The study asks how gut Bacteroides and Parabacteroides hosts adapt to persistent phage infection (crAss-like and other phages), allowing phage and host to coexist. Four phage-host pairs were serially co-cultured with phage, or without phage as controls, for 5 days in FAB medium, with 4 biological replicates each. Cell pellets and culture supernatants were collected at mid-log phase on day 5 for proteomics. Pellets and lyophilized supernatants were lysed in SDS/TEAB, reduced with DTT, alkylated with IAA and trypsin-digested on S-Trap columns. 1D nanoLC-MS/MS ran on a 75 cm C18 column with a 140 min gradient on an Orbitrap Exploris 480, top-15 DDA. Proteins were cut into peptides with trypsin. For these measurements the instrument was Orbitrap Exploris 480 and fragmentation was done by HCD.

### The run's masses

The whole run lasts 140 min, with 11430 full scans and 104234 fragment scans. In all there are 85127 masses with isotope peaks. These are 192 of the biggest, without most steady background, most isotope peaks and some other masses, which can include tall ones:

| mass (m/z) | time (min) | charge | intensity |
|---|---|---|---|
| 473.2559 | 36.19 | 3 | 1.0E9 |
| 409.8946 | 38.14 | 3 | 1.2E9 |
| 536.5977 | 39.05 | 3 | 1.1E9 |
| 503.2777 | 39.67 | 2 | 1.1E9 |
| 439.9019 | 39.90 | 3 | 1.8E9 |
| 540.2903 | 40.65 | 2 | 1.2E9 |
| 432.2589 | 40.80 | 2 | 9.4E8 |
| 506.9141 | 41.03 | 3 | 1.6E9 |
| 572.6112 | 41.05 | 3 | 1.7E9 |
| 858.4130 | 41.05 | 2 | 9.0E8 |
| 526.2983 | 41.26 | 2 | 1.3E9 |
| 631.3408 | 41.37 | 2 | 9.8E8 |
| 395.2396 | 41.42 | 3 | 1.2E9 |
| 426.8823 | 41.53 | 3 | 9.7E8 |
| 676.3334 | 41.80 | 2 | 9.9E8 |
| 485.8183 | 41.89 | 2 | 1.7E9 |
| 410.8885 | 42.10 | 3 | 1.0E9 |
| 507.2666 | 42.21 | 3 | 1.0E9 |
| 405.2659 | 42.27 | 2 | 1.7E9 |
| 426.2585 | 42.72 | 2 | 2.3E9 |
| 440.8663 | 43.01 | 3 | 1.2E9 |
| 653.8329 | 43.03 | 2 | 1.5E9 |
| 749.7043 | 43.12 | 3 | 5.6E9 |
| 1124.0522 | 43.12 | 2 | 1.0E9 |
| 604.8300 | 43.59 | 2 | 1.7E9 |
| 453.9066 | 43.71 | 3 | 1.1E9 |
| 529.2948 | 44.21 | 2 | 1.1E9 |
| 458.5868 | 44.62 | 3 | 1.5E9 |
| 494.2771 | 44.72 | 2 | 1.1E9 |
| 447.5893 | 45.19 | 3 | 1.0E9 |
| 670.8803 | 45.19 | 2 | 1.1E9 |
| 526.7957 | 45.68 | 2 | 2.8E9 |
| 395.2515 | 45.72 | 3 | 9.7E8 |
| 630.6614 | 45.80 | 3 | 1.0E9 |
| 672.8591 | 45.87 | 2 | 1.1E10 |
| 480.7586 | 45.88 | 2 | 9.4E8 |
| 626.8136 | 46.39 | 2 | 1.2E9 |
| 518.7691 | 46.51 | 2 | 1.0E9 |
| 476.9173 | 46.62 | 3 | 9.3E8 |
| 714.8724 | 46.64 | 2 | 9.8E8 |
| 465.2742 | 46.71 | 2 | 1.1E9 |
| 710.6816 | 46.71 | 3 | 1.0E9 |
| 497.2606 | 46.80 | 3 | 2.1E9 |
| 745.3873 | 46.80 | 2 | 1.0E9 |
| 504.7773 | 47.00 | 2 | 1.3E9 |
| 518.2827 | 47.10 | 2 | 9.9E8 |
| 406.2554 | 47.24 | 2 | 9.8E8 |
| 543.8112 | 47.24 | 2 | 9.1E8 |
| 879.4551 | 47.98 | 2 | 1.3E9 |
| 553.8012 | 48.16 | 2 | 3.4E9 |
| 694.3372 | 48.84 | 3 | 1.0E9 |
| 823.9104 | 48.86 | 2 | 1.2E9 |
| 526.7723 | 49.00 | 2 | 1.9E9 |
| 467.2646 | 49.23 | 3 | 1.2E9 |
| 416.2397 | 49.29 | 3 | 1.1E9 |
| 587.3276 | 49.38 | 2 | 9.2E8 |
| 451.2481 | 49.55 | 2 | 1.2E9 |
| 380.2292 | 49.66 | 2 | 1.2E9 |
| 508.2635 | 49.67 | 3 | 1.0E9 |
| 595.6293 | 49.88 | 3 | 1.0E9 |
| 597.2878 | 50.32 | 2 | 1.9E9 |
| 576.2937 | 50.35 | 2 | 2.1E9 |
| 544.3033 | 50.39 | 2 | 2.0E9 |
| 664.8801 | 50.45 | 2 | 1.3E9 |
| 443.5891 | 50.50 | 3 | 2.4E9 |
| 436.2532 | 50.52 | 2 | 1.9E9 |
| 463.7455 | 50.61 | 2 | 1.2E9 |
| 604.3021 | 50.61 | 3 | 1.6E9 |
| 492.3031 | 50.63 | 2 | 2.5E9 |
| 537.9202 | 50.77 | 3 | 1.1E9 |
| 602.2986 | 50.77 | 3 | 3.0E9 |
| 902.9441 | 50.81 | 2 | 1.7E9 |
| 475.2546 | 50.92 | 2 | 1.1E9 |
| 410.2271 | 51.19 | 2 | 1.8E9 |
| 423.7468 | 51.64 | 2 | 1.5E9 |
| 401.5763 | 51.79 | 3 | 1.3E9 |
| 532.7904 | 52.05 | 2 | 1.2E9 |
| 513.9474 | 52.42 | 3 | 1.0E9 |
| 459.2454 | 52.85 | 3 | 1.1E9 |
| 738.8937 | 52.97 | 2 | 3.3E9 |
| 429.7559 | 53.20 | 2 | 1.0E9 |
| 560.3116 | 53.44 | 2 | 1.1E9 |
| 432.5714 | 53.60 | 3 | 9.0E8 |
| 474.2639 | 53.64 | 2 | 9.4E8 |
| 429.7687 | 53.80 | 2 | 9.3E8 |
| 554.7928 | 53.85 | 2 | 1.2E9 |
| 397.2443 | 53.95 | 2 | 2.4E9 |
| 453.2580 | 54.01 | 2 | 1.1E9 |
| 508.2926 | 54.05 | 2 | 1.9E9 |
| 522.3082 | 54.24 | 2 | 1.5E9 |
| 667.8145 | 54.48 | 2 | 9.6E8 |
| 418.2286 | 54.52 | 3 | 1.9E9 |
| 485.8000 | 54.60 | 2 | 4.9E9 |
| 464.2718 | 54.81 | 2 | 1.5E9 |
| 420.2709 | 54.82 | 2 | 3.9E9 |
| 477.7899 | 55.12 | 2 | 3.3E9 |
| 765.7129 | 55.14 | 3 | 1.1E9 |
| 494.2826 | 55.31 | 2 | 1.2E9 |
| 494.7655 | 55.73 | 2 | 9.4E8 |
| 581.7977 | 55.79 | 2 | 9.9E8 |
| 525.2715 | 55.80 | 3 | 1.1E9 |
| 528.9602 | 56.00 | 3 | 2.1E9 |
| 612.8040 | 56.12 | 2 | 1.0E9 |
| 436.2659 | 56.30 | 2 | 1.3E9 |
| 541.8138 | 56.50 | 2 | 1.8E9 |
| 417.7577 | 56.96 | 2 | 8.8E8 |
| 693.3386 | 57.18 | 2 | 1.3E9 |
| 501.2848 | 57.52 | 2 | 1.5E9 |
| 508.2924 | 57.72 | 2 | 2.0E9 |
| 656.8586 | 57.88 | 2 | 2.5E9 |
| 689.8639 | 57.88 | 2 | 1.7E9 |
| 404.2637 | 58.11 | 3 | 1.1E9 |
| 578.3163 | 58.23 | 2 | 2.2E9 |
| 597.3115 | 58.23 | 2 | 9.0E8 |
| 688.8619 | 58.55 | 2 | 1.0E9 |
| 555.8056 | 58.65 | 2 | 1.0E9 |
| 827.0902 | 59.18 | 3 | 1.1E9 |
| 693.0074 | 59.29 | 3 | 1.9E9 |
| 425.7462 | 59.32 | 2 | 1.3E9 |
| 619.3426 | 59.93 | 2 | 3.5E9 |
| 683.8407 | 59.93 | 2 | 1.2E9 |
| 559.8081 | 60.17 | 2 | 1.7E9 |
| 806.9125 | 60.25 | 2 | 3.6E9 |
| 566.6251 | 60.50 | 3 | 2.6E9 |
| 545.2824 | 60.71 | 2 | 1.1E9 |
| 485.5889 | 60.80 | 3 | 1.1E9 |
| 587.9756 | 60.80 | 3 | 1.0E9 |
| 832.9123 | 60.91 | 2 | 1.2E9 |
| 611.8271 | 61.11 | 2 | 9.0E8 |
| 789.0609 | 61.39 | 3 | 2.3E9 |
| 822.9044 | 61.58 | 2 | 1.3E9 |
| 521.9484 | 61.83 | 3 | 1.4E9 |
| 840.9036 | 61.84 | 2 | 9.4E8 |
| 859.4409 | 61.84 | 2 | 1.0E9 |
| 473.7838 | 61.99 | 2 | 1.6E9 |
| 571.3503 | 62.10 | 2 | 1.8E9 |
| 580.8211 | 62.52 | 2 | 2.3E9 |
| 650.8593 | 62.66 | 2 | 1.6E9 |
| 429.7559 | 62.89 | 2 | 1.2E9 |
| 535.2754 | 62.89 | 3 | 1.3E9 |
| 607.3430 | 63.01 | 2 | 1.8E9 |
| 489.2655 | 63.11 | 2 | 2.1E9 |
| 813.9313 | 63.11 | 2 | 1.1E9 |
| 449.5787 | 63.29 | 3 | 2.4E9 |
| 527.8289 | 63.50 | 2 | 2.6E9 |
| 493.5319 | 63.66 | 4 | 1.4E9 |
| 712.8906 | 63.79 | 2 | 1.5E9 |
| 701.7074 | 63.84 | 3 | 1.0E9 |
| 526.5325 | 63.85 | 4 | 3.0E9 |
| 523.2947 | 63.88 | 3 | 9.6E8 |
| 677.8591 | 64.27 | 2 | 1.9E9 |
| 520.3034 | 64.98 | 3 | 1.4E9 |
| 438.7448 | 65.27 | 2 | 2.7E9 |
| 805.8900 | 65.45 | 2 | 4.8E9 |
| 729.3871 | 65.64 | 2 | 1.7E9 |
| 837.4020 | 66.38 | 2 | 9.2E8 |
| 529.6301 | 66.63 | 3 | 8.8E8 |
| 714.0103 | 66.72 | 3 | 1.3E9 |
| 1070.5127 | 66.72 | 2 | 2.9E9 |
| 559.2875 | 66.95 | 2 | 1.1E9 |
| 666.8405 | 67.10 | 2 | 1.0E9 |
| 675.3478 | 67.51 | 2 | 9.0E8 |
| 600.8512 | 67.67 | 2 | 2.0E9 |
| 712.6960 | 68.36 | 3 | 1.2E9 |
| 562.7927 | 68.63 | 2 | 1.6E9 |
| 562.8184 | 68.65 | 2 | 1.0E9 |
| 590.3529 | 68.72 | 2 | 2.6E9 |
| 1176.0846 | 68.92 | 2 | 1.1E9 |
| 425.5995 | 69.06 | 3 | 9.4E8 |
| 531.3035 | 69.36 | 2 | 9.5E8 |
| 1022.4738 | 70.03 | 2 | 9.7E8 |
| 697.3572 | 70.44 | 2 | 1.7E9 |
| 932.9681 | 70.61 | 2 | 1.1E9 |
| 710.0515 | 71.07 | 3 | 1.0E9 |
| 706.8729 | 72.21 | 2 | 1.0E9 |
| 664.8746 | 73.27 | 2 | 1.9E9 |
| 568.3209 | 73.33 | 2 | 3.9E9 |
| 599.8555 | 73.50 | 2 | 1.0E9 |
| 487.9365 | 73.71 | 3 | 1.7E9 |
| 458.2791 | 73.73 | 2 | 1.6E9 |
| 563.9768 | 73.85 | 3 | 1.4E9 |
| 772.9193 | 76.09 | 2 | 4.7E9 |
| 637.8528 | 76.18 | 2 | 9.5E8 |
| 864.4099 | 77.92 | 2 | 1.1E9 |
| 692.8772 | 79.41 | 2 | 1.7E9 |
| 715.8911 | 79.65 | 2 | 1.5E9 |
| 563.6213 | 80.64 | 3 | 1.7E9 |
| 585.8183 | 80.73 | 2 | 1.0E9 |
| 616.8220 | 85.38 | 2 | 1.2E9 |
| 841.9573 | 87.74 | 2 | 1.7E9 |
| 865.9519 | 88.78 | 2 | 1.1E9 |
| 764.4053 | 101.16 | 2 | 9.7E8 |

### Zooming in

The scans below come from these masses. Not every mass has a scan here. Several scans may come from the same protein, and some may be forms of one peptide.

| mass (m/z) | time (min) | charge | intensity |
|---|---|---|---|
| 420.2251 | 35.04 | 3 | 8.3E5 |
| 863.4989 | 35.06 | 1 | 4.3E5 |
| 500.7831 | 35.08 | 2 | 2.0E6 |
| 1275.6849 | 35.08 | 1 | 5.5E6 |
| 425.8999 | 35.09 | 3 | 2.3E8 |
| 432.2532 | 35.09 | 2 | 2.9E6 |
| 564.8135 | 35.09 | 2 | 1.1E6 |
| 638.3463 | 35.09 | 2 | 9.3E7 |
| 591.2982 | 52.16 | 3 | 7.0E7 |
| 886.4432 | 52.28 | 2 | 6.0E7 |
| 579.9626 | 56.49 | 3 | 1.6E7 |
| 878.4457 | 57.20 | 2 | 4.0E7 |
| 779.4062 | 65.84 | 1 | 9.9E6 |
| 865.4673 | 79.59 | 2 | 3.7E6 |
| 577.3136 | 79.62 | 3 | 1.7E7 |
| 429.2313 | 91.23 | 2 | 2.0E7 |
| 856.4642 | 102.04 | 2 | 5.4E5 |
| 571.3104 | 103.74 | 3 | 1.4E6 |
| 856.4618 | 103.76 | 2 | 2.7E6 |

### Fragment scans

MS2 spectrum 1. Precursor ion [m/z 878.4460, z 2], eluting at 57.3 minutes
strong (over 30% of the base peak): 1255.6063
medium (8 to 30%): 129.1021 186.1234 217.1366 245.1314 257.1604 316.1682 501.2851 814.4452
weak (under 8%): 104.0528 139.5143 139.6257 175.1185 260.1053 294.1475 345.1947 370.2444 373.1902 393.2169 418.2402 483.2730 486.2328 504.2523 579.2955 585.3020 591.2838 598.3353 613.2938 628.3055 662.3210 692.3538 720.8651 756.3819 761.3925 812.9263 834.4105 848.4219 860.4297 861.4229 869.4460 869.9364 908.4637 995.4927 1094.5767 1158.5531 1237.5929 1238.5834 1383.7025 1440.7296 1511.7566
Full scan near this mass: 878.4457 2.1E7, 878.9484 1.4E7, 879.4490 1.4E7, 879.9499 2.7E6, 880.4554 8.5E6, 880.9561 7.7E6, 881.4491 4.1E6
Fragment ions: immonium M (104.0528), y1 (175.1185), int(GK) (186.1234), a2 (217.1366), b2 (245.1314), int(AGK) (257.1604), b3 (316.1682), a4 (345.1947), int(LAGK) (370.2444), b4 (373.1902), b5-H2O (483.2730), b5 (501.2851), y6 (504.2523), y7 (591.2838), b6 (598.3353), y13++ (628.3055), y8 (662.3210), y14++ (692.3538), y15++ (720.8651), y16++ (756.3819), y17++ (812.9263), y10 (848.4219), prec-H2O++ (869.4460), prec-NH3++ (869.9364), b8 (908.4637), b9 (995.4927), b10 (1094.5767), y12 (1158.5531), y13-H2O (1237.5929), y13-NH3 (1238.5834), y13 (1255.6063), y14 (1383.7025), y15 (1440.7296), y16 (1511.7566)
Rank 1: MLAGKPYFSVASGGGTGR
ID confidence: 99%

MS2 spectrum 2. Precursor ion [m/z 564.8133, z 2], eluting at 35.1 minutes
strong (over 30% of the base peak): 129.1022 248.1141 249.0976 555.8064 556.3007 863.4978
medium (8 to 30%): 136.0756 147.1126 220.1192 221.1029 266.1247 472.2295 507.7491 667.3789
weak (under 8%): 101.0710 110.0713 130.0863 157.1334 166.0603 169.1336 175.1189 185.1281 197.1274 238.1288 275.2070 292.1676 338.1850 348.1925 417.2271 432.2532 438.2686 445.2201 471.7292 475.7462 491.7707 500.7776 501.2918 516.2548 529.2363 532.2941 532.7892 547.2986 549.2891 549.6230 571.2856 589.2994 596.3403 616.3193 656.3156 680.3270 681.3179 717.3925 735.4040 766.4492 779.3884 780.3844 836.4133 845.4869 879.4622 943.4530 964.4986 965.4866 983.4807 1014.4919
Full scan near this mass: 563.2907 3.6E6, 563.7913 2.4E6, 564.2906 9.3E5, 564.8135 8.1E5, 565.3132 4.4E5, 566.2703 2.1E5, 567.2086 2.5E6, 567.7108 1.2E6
Fragment ions: a1 (101.0710), immonium H (110.0713), y1-H2O (129.1022), y1-NH3 (130.0863), immonium Y (136.0756), y1 (147.1126), int(PV-CO) (169.1336), int(PV) (197.1274), a2 (238.1288), b2-H2O (248.1141), b2-NH3 (249.0976), b2 (266.1247), y2 (275.2070), int(YK) (292.1676), y8++ (432.2532), y3 (438.2686), b4-NH3 (445.2201), y9-H2O++ (491.7707), y9++ (500.7776), b5-NH3 (516.2548), prec-H2O++ (555.8064), prec-NH3++ (556.3007), int(PVAGTY) (589.2994), y5 (596.3403), y6 (667.3789), y7 (766.4492), b8-H2O (836.4133), y8-H2O (845.4869), y8 (863.4978), b9-H2O (964.4986), b9-NH3 (965.4866)
Rank 1: QHPVAGTYKK
ID confidence: 99%

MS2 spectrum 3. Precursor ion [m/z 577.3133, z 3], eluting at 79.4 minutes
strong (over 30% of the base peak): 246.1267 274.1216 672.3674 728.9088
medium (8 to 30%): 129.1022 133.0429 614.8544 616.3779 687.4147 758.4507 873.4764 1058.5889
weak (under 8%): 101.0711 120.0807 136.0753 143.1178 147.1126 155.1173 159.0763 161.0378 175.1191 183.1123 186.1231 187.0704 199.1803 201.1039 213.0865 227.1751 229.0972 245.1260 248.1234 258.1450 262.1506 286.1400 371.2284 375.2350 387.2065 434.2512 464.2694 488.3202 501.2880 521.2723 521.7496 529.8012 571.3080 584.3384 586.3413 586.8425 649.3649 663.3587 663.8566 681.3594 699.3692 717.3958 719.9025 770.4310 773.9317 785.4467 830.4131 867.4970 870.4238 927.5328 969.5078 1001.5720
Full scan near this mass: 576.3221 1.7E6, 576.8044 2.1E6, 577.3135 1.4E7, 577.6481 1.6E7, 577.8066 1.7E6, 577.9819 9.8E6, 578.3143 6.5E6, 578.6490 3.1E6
Fragment ions: immonium Q (101.0711), a1 (133.0429), int(DA-CO) (159.0763), y1 (175.1191), int(GK) (186.1231), int(DA) (187.0704), int(IL-CO) (199.1803), int(IL) (227.1751), y2-NH3 (245.1260), a2 (246.1267), y2 (262.1506), b2 (274.1216), int(LN(deam)G) (286.1400), y3 (375.2350), b3 (387.2065), y4 (488.3202), y9++ (501.2880), y10++ (529.8012), prec-H2O+++ (571.3080), y11++ (586.3413), y12++ (614.8544), y5 (616.3779), y13-H2O++ (663.3587), y13-NH3++ (663.8566), y13++ (672.3674), y6 (687.4147), y14-H2O++ (719.9025), y14++ (728.9088), y7 (758.4507), y15++ (785.4467), y8 (873.4764), y9 (1001.5720), y10 (1058.5889)
Rank 1: C(cam)ILN(deam)GLGKDAAQIISR
ID confidence: 99%

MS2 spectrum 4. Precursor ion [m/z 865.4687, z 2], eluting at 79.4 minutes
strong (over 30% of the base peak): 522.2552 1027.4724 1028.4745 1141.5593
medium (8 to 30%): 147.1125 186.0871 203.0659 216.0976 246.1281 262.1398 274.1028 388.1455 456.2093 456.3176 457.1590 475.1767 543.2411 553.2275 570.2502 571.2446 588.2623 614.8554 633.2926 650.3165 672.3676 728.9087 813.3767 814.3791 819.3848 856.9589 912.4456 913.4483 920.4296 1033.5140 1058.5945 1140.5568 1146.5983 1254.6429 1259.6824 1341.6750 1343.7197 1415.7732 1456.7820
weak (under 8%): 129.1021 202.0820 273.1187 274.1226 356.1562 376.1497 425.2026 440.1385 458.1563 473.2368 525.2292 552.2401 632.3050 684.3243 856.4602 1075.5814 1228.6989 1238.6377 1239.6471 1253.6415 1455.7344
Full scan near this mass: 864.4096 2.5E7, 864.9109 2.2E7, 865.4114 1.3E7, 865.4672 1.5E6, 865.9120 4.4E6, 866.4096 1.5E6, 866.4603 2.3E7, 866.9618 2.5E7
Fragment ions: a2 (246.1281), b2 (274.1226), b10++ (522.2552), y12++ (614.8554), y13++ (672.3676), y14++ (728.9087), prec-H2O++ (856.4602), prec-NH3++ (856.9589), y10 (1058.5945), y12 (1228.6989), y13 (1343.7197)
Rank 1: C(cam)ILN(deam)GLGKDAAQIISR
ID confidence: 45%

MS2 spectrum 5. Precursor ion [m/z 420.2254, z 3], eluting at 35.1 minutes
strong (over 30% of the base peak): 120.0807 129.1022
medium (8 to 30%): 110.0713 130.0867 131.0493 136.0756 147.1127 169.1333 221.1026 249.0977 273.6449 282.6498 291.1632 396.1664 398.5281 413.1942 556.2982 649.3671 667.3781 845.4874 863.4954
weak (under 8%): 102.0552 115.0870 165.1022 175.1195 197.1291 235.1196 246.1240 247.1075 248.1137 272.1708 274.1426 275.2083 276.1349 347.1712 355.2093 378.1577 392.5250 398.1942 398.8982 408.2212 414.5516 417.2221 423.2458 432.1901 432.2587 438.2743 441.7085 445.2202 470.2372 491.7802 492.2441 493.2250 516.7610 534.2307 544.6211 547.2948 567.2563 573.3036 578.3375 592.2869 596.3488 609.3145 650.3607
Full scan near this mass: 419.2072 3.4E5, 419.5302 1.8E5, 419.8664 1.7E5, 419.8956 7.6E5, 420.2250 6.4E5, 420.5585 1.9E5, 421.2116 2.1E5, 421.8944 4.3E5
Relative to scan 2, this peptide measures about 130.04 Da heavier. Recurring here: scan 2's y1, y2, y3, y5, y6, y8 and y8++. Moved by the same mass: that scan's b2 to 396.1664 (b3 here).
Fragment ions: immonium H (110.0713), immonium F (120.0807), y1-H2O (129.1022), y1-NH3 (130.0867), immonium Y (136.0756), y1 (147.1127), int(PV-CO) (169.1333), int(PV) (197.1291), int(Q(-nh3)H-CO) (221.1026), int(HP) (235.1196), int(Q(-nh3)H) (249.0977), y2 (275.2083), b3-H2O (378.1577), b3 (396.1664), prec-NH3+++ (414.5516), y8-H2O++ (423.2458), y8++ (432.2587), y3 (438.2743), int(Q(-nh3)HPV) (445.2202), y9-H2O++ (491.7802), b4 (493.2250), y10-H2O++ (547.2948), y10++ (556.2982), y5-H2O (578.3375), b5 (592.2869), y5 (596.3488), y6-H2O (649.3671), y6-NH3 (650.3607), y6 (667.3781), y8-H2O (845.4874), y8 (863.4954)
Rank 1: FQ(-nh3)HPVAGTYKK
ID confidence: 65%

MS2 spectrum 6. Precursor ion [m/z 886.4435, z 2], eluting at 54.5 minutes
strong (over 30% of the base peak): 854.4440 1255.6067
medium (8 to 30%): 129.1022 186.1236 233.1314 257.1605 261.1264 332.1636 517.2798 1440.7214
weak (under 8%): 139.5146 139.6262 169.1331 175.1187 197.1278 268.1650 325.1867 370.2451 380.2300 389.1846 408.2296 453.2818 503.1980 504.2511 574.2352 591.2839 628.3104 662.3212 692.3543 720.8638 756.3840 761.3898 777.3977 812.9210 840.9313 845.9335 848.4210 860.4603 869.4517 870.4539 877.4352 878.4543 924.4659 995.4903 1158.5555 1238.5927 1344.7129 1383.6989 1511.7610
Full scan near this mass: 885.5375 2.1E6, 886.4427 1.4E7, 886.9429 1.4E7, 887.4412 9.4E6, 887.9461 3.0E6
Against scan 1, the neutral mass is about 15.99 Da heavier. Recurring here: that scan's y13++, y14, y14++, y15, y15++, y16, y16++ and y17++. Moved by the same mass: that scan's b2 to 261.1264, b3 to 332.1636, b4 to 389.1846, b5 to 517.2798, b8 to 924.4659.
Fragment ions: y1 (175.1187), int(GK) (186.1236), b2-CH4SO (197.1278), a2 (233.1314), int(AGK) (257.1605), b2 (261.1264), b3-CH4SO (268.1650), b4-CH4SO (325.1867), b3 (332.1636), int(LAGK) (370.2451), b4 (389.1846), b5-CH4SO (453.2818), y6 (504.2511), b5 (517.2798), y7 (591.2839), y13++ (628.3104), y8 (662.3212), y14++ (692.3543), y15++ (720.8638), y16++ (756.3840), y9 (761.3898), b7 (777.3977), y17++ (812.9210), y10 (848.4210), prec-CH4SO++ (854.4440), b8-CH4SO (860.4603), prec-H2O++ (877.4352), b8 (924.4659), y11 (995.4903), y12 (1158.5555), y13 (1255.6067), y14 (1383.6989), y15 (1440.7214), y16 (1511.7610)
Rank 1: M(ox)LAGKPYFSVASGGGTGR
ID confidence: 99%

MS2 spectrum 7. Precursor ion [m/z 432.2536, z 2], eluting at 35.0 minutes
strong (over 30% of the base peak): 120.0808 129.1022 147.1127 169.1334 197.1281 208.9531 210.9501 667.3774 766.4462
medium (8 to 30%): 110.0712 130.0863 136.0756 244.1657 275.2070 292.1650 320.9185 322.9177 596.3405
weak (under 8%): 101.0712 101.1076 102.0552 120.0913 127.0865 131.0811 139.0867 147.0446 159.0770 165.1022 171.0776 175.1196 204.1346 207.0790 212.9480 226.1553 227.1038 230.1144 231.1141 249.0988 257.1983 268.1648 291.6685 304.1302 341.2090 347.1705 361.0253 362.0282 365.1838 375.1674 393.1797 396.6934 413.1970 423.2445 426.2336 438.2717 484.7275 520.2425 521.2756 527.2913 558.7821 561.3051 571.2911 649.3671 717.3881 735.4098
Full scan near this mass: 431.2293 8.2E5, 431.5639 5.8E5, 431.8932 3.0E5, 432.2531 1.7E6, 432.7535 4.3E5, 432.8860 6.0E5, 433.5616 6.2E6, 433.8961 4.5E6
Against scan 2, the neutral mass is about 265.12 Da lighter. The two peak together, so the shorter may have broken off the longer in the ion source. Shared peaks include scan 2's y1, y2, y3, y5, y6 and y7.
Fragment ions: immonium K (101.1076), y1-H2O (129.1022), y1-NH3 (130.0863), int(GT-CO) (131.0811), immonium Y (136.0756), y1 (147.1127), int(GT) (159.0770), a2 (169.1334), b2 (197.1281), int(AGT) (230.1144), y2-H2O (257.1983), b3 (268.1648), y2 (275.2070), int(YK) (292.1650), int(AGTY) (393.1797), prec-H2O++ (423.2445), b5 (426.2336), y3 (438.2717), b6-H2O (571.2911), y5 (596.3405), y6-H2O (649.3671), y6 (667.3774), b7 (717.3881), y7 (766.4462)
Rank 1: PVAGTYKK
ID confidence: 99%

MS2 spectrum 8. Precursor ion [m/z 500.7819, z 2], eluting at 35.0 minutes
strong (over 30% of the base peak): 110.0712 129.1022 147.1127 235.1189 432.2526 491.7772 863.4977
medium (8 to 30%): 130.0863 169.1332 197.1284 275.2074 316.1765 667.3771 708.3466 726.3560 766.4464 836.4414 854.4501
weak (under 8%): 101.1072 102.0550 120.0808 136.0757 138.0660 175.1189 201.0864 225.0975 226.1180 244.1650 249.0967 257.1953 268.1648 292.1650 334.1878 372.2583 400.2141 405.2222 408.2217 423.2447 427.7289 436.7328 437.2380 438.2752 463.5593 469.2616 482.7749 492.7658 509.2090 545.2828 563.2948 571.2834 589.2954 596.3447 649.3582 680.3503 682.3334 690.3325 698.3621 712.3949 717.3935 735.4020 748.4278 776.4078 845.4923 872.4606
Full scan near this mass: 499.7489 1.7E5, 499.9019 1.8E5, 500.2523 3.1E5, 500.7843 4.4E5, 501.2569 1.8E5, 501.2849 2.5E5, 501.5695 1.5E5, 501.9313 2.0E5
Compared with scan 2, the neutral mass is about 128.06 Da lighter. The two peak together, so the shorter may have broken off the longer in the ion source. Recurring here: that scan's y1, y2, y3, y5, y6, y7, y8 and y8++.
Fragment ions: immonium K (101.1072), immonium H (110.0712), y1-H2O (129.1022), y1-NH3 (130.0863), immonium Y (136.0757), y1 (147.1127), int(PV-CO) (169.1332), int(PV) (197.1284), b2 (235.1189), y2-H2O (257.1953), int(PVA) (268.1648), y2 (275.2074), int(YK) (292.1650), b3-H2O (316.1765), b3 (334.1878), b4 (405.2222), y8-H2O++ (423.2447), b8++ (427.7289), y8++ (432.2526), y3 (438.2752), prec-H2O++ (491.7772), b6-H2O (545.2828), b6 (563.2948), int(PVAGTY) (589.2954), y5 (596.3447), y6 (667.3771), a7 (698.3621), b7-H2O (708.3466), b7 (726.3560), y7-H2O (748.4278), y7 (766.4464), b8-H2O (836.4414), y8-H2O (845.4923), b8 (854.4501), y8 (863.4977)
Rank 1: HPVAGTYKK
ID confidence: 99%

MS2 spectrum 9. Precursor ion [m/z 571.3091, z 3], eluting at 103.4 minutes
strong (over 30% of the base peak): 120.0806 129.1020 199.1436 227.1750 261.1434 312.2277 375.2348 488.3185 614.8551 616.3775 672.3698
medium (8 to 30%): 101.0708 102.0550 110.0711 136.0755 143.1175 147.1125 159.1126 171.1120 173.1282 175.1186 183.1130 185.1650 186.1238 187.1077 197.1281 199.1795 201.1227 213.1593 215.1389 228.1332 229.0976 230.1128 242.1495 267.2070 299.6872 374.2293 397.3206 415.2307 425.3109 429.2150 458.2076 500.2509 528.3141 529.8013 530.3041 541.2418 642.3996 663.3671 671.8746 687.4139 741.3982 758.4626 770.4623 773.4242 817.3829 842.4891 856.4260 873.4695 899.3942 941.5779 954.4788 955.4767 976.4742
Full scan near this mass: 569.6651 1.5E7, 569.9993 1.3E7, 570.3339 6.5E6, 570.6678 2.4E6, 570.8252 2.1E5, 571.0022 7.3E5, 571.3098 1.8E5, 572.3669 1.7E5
Compared with scan 3, this peptide measures about 18.01 Da lighter. Recurring here: that scan's y1, y3, y4, y5, y6, y8, y10++ and y12++. Moved by the same mass, divided by the ion's charge: scan 3's y13++ to 663.3671.
Fragment ions: immonium Q (101.0708), y1 (175.1186), int(GLG) (228.1332), y5-H2O++ (299.6872), y3 (375.2348), y4 (488.3185), y10++ (529.8013), y10++ M+1 (530.3041), b5 (541.2418), y12++ (614.8551), y5 (616.3775), y13++ (663.3671), y6 (687.4139), y8 (873.4695), b9 (954.4788), b9 M+1 (955.4767)
Rank 1: C(cam)ILN(-nh3)GLGKDAAQIISR
ID confidence: 70%

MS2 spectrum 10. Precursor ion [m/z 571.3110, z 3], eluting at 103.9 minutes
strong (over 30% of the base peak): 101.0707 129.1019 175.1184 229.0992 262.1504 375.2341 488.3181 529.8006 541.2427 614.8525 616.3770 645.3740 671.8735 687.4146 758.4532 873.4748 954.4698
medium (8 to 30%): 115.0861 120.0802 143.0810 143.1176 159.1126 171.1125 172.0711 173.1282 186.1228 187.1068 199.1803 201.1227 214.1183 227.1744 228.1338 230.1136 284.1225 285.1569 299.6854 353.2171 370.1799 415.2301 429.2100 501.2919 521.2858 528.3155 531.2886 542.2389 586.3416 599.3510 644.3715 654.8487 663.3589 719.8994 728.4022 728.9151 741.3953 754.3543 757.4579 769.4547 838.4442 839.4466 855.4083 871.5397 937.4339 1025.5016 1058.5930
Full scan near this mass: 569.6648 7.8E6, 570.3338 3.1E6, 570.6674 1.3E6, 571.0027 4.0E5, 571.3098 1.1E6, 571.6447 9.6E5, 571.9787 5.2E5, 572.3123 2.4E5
Fragment ions: nothing assigned
Rank 1: unidentified

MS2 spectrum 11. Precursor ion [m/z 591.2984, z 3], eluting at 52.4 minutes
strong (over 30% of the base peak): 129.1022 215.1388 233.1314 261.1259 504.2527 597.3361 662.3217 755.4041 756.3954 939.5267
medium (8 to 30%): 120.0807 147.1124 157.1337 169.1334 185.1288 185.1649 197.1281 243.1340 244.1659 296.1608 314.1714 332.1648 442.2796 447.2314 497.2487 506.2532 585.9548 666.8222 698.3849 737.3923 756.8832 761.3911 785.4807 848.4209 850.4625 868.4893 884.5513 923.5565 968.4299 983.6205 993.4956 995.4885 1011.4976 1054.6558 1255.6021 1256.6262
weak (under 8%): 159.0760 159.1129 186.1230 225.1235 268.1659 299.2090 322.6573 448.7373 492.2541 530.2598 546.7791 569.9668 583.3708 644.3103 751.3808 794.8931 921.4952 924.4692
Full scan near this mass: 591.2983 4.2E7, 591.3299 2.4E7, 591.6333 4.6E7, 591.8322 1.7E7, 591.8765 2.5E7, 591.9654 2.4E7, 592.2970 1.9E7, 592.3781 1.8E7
The same neutral mass as scan 6, in a different charge state, but 2 min earlier. The peaks in common include scan 6's b3, b8, y6, y8, y9, y10, y11 and y13.
Fragment ions: immonium F (120.0807), int(LA-CO) (157.1337), int(AS) (159.0760), int(LA) (185.1288), int(GK) (186.1230), b2-CH4SO (197.1281), a2 (233.1314), b2 (261.1259), b3-CH4SO (268.1659), y8-H2O++ (322.6573), b3 (332.1648), y5 (447.2314), b9-H2O++ (497.2487), y6 (504.2527), b9++ (506.2532), b10-H2O++ (546.7791), prec-CH4SO+++ (569.9668), y8-H2O (644.3103), y8 (662.3217), y9 (761.3911), y10 (848.4209), b8 (924.4692), b9-H2O (993.4956), y11 (995.4885), b9 (1011.4976), y13 (1255.6021)
Rank 1: M(ox)LAGKPYFSVASGGGTGR
ID confidence: 99%
Likely also present: EIALGTPANAPK (2+, m/z 591.33): y1 (147.1124), b2 (243.1340), y2 (244.1659), b3 (314.1714), y6 (597.3361), y7 (698.3849), y8 (755.4041), y9 (868.4893), y10 (939.5267)

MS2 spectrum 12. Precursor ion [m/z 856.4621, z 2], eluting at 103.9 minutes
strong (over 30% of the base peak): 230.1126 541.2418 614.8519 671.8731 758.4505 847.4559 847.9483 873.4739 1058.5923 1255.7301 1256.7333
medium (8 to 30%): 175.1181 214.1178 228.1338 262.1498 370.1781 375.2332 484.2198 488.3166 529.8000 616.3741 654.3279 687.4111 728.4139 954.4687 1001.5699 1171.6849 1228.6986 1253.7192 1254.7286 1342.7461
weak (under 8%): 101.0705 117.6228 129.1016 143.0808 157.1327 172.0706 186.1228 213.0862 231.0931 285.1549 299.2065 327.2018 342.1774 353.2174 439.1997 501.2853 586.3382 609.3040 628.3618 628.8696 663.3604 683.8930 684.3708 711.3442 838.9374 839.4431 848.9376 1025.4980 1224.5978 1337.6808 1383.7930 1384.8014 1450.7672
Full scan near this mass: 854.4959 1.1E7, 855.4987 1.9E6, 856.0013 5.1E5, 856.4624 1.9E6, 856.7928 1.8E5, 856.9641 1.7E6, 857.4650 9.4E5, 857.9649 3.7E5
Compared with scan 3, the neutral mass is about 18.01 Da lighter. Recurring here: scan 3's y7, y8, y9, y9++, y10, y10++, y11++ and y12++.
Fragment ions: immonium Q (101.0705), int(AA) (143.0808), int(NG) (172.0706), y1 (175.1181), int(GK) (186.1228), int(LN) (228.1338), y2 (262.1498), int(LNG) (285.1549), int(LGK) (299.2065), int(NGLG) (342.1774), b3 (370.1781), y3 (375.2332), b4 (484.2198), y4 (488.3166), y9++ (501.2853), y10++ (529.8000), b5 (541.2418), y11++ (586.3382), y12++ (614.8519), y5 (616.3741), b6 (654.3279), y13-NH3++ (663.3604), y13++ (671.8731), y6 (687.4111), b7 (711.3442), y14++ (728.4139), y7 (758.4505), b8 (839.4431), prec-H2O++ (847.4559), prec-NH3++ (847.9483), y8 (873.4739), b9 (954.4687), y9 (1001.5699), b10 (1025.4980), y10 (1058.5923), y11 (1171.6849), b12 (1224.5978), y12 (1228.6986), b13 (1337.6808), y13 (1342.7461), b14 (1450.7672)
Rank 1: C(pyrocam)ILNGLGKDAAQIISR
ID confidence: 75%

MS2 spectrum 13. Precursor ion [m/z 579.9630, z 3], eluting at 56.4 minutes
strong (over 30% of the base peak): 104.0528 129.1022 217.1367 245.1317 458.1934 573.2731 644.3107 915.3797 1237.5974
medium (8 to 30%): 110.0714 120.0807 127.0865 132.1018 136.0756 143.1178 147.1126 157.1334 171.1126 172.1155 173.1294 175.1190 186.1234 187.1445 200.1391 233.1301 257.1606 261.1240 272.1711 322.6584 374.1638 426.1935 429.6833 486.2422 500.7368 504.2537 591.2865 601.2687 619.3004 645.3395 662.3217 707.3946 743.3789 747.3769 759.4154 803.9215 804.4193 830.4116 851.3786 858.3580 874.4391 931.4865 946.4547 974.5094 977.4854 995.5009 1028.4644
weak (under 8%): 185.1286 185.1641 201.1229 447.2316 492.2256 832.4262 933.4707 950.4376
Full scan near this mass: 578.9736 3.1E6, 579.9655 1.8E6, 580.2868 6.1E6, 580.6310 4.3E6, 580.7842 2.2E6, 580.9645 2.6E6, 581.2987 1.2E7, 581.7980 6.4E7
Fragment ions: nothing assigned
Rank 1: not identified

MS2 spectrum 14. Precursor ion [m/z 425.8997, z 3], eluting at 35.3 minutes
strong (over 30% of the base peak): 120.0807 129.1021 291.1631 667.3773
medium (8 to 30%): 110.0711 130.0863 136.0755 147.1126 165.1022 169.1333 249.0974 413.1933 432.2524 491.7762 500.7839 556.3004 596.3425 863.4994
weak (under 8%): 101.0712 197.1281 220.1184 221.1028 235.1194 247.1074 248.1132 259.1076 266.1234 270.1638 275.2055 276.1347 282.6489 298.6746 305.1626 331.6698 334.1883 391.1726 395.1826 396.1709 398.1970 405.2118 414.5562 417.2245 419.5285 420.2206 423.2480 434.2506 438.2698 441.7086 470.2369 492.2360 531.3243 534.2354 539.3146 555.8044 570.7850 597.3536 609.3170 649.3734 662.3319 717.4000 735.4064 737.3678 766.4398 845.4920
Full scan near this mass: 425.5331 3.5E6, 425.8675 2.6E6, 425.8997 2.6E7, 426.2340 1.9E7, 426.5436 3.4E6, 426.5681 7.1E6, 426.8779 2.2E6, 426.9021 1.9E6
Relative to scan 2, this peptide measures about 147.07 Da heavier. The two peak together, so the shorter may have broken off the longer in the ion source. The peaks in common include scan 2's y2, y3, y5, y6, y7, y8, y8++ and y9++. Shifted by that mass: scan 2's b2 to 413.1933 (b3 here).
Fragment ions: immonium Q (101.0712), immonium H (110.0711), immonium F (120.0807), y1-H2O (129.1021), y1-NH3 (130.0863), immonium Y (136.0755), y1 (147.1126), int(PV-CO) (169.1333), int(PV) (197.1281), int(HP) (235.1194), b2-NH3 (259.1076), int(QH) (266.1234), y4++ (270.1638), y2 (275.2055), b2 (276.1347), y5++ (298.6746), b5++ (305.1626), b6-H2O++ (331.6698), y6++ (334.1883), b3-H2O (395.1826), b3-NH3 (396.1709), b3 (413.1933), prec-NH3+++ (420.2206), y8-H2O++ (423.2480), y8++ (432.2524), y3 (438.2698), y9-H2O++ (491.7762), b4-H2O (492.2360), y9++ (500.7839), y4 (539.3146), y10-H2O++ (555.8044), y10-NH3++ (556.3004), y5 (596.3425), b5 (609.3170), y6-H2O (649.3734), b6-H2O (662.3319), y6 (667.3773), b7 (737.3678), y7 (766.4398), y8-H2O (845.4920), y8 (863.4994)
Rank 1: FQHPVAGTYKK
ID confidence: 99%

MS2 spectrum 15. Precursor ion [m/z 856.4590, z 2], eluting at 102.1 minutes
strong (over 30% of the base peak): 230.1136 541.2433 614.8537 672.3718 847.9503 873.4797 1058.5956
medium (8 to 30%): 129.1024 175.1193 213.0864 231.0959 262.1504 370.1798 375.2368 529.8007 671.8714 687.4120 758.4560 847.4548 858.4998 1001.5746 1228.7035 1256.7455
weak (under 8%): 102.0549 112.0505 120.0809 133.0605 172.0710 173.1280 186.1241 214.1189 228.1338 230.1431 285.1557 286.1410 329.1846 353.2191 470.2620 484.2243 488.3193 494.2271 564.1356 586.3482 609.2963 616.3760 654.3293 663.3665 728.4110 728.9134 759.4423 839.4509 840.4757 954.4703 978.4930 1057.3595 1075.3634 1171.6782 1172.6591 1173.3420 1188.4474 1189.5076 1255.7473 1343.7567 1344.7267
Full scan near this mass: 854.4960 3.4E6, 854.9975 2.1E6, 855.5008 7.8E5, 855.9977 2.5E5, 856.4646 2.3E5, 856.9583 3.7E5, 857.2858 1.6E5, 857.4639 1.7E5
Relative to scan 3, the neutral mass is about 18.01 Da lighter. The peaks in common include that scan's y6, y7, y8, y9, y10, y10++, y11++ and y12++.
Fragment ions: int(NG) (172.0710), y1 (175.1193), int(GK) (186.1241), int(LN) (228.1338), y2 (262.1504), int(LNG) (285.1557), b3 (370.1798), y3 (375.2368), b4 (484.2243), y4 (488.3193), y10++ (529.8007), b5 (541.2433), y11++ (586.3482), y12++ (614.8537), y5 (616.3760), b6 (654.3293), y13-NH3++ (663.3665), y13++ (671.8714), y6 (687.4120), y14++ (728.4110), y14++ M+1 (728.9134), y7 (758.4560), b8 (839.4509), prec-H2O++ (847.4548), prec-NH3++ (847.9503), y8 (873.4797), b9 (954.4703), y9 (1001.5746), y10 (1058.5956), y11 (1171.6782), y12 (1228.7035)
Rank 1: C(pyrocam)ILNGLGKDAAQIISR
ID confidence: 75%

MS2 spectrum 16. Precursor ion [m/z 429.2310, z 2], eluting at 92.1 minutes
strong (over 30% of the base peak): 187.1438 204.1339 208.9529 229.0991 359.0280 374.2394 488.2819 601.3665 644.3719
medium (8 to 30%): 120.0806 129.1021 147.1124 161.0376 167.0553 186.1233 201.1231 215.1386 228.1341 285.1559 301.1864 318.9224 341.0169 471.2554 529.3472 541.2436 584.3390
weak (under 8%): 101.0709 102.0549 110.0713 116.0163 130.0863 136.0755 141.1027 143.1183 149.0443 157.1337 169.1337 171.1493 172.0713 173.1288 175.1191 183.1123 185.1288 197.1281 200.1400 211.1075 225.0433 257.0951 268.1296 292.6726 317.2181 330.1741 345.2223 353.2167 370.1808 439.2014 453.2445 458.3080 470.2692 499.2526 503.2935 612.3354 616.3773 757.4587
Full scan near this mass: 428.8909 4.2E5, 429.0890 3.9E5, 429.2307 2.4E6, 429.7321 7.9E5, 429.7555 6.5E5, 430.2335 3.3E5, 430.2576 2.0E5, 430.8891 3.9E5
Fragment ions: a1 (116.0163), y1-H2O (129.1021), y1-NH3 (130.0863), y1 (147.1124), int(NG) (172.0713), y2-H2O (186.1233), int(LN-CO) (200.1400), y2 (204.1339), int(LN) (228.1341), a2 (229.0991), b2 (257.0951), int(LNG) (285.1559), y6-NH3++ (292.6726), y6++ (301.1864), y3 (317.2181), b3 (370.1808), y4 (374.2394), y5-NH3 (471.2554), y5 (488.2819), b5 (541.2436), y6-NH3 (584.3390), y6 (601.3665)
Rank 1: C(pyrocam)ILNGLGK
ID confidence: 75%

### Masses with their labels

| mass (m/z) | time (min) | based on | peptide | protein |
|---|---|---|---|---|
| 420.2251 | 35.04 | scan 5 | FQ(-nh3)HPVAGTYKK (uncertain) | GGGtGRT protein (A0A6N2T2P9), if the peptide is right |
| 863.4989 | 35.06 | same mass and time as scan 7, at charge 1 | PVAGTYKK | GGGtGRT protein (A0A6N2T2P9) |
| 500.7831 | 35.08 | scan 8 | HPVAGTYKK | GGGtGRT protein (A0A6N2T2P9) |
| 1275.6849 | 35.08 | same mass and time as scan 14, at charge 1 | FQHPVAGTYKK | GGGtGRT protein (A0A6N2T2P9) |
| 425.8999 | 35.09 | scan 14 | FQHPVAGTYKK | GGGtGRT protein (A0A6N2T2P9) |
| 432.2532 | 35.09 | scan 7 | PVAGTYKK | GGGtGRT protein (A0A6N2T2P9) |
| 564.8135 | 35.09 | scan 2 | QHPVAGTYKK | GGGtGRT protein (A0A6N2T2P9) |
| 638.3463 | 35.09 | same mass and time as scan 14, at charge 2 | FQHPVAGTYKK | GGGtGRT protein (A0A6N2T2P9) |
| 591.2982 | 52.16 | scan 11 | M(ox)LAGKPYFSVASGGGTGR | GGGtGRT protein (A0A6N2T2P9) |
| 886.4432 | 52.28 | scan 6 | M(ox)LAGKPYFSVASGGGTGR | GGGtGRT protein (A0A6N2T2P9) |
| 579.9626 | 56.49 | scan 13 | no label | - |
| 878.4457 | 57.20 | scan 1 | MLAGKPYFSVASGGGTGR | GGGtGRT protein (A0A6N2T2P9) |
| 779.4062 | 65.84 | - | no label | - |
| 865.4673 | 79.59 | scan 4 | C(cam)ILN(deam)GLGKDAAQIISR (only a guess) | GGGtGRT protein (A0A6N2T2P9), if the peptide is right |
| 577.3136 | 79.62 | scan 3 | C(cam)ILN(deam)GLGKDAAQIISR | GGGtGRT protein (A0A6N2T2P9) |
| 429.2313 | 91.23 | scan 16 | C(pyrocam)ILNGLGK (uncertain) | GGGtGRT protein (A0A6N2T2P9), if the peptide is right |
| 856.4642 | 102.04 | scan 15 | C(pyrocam)ILNGLGKDAAQIISR (uncertain) | GGGtGRT protein (A0A6N2T2P9), if the peptide is right |
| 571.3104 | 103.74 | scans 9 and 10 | C(cam)ILN(-nh3)GLGKDAAQIISR (uncertain) | GGGtGRT protein (A0A6N2T2P9), if the peptide is right |
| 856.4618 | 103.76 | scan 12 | C(pyrocam)ILNGLGKDAAQIISR (uncertain) | GGGtGRT protein (A0A6N2T2P9), if the peptide is right |

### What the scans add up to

- Scans 1, 2, 3, 6, 7, 8, 11 and 14: 6 peptides of GGGtGRT protein (BILFYP9_01378, A0A6N2T2P9, Bacteroides intestinalis). These scans cover residues 154-169, 237-247 and 250-267 of its 336 residues. Scans 4, 5, 9, 12, 15 and 16 may belong here too.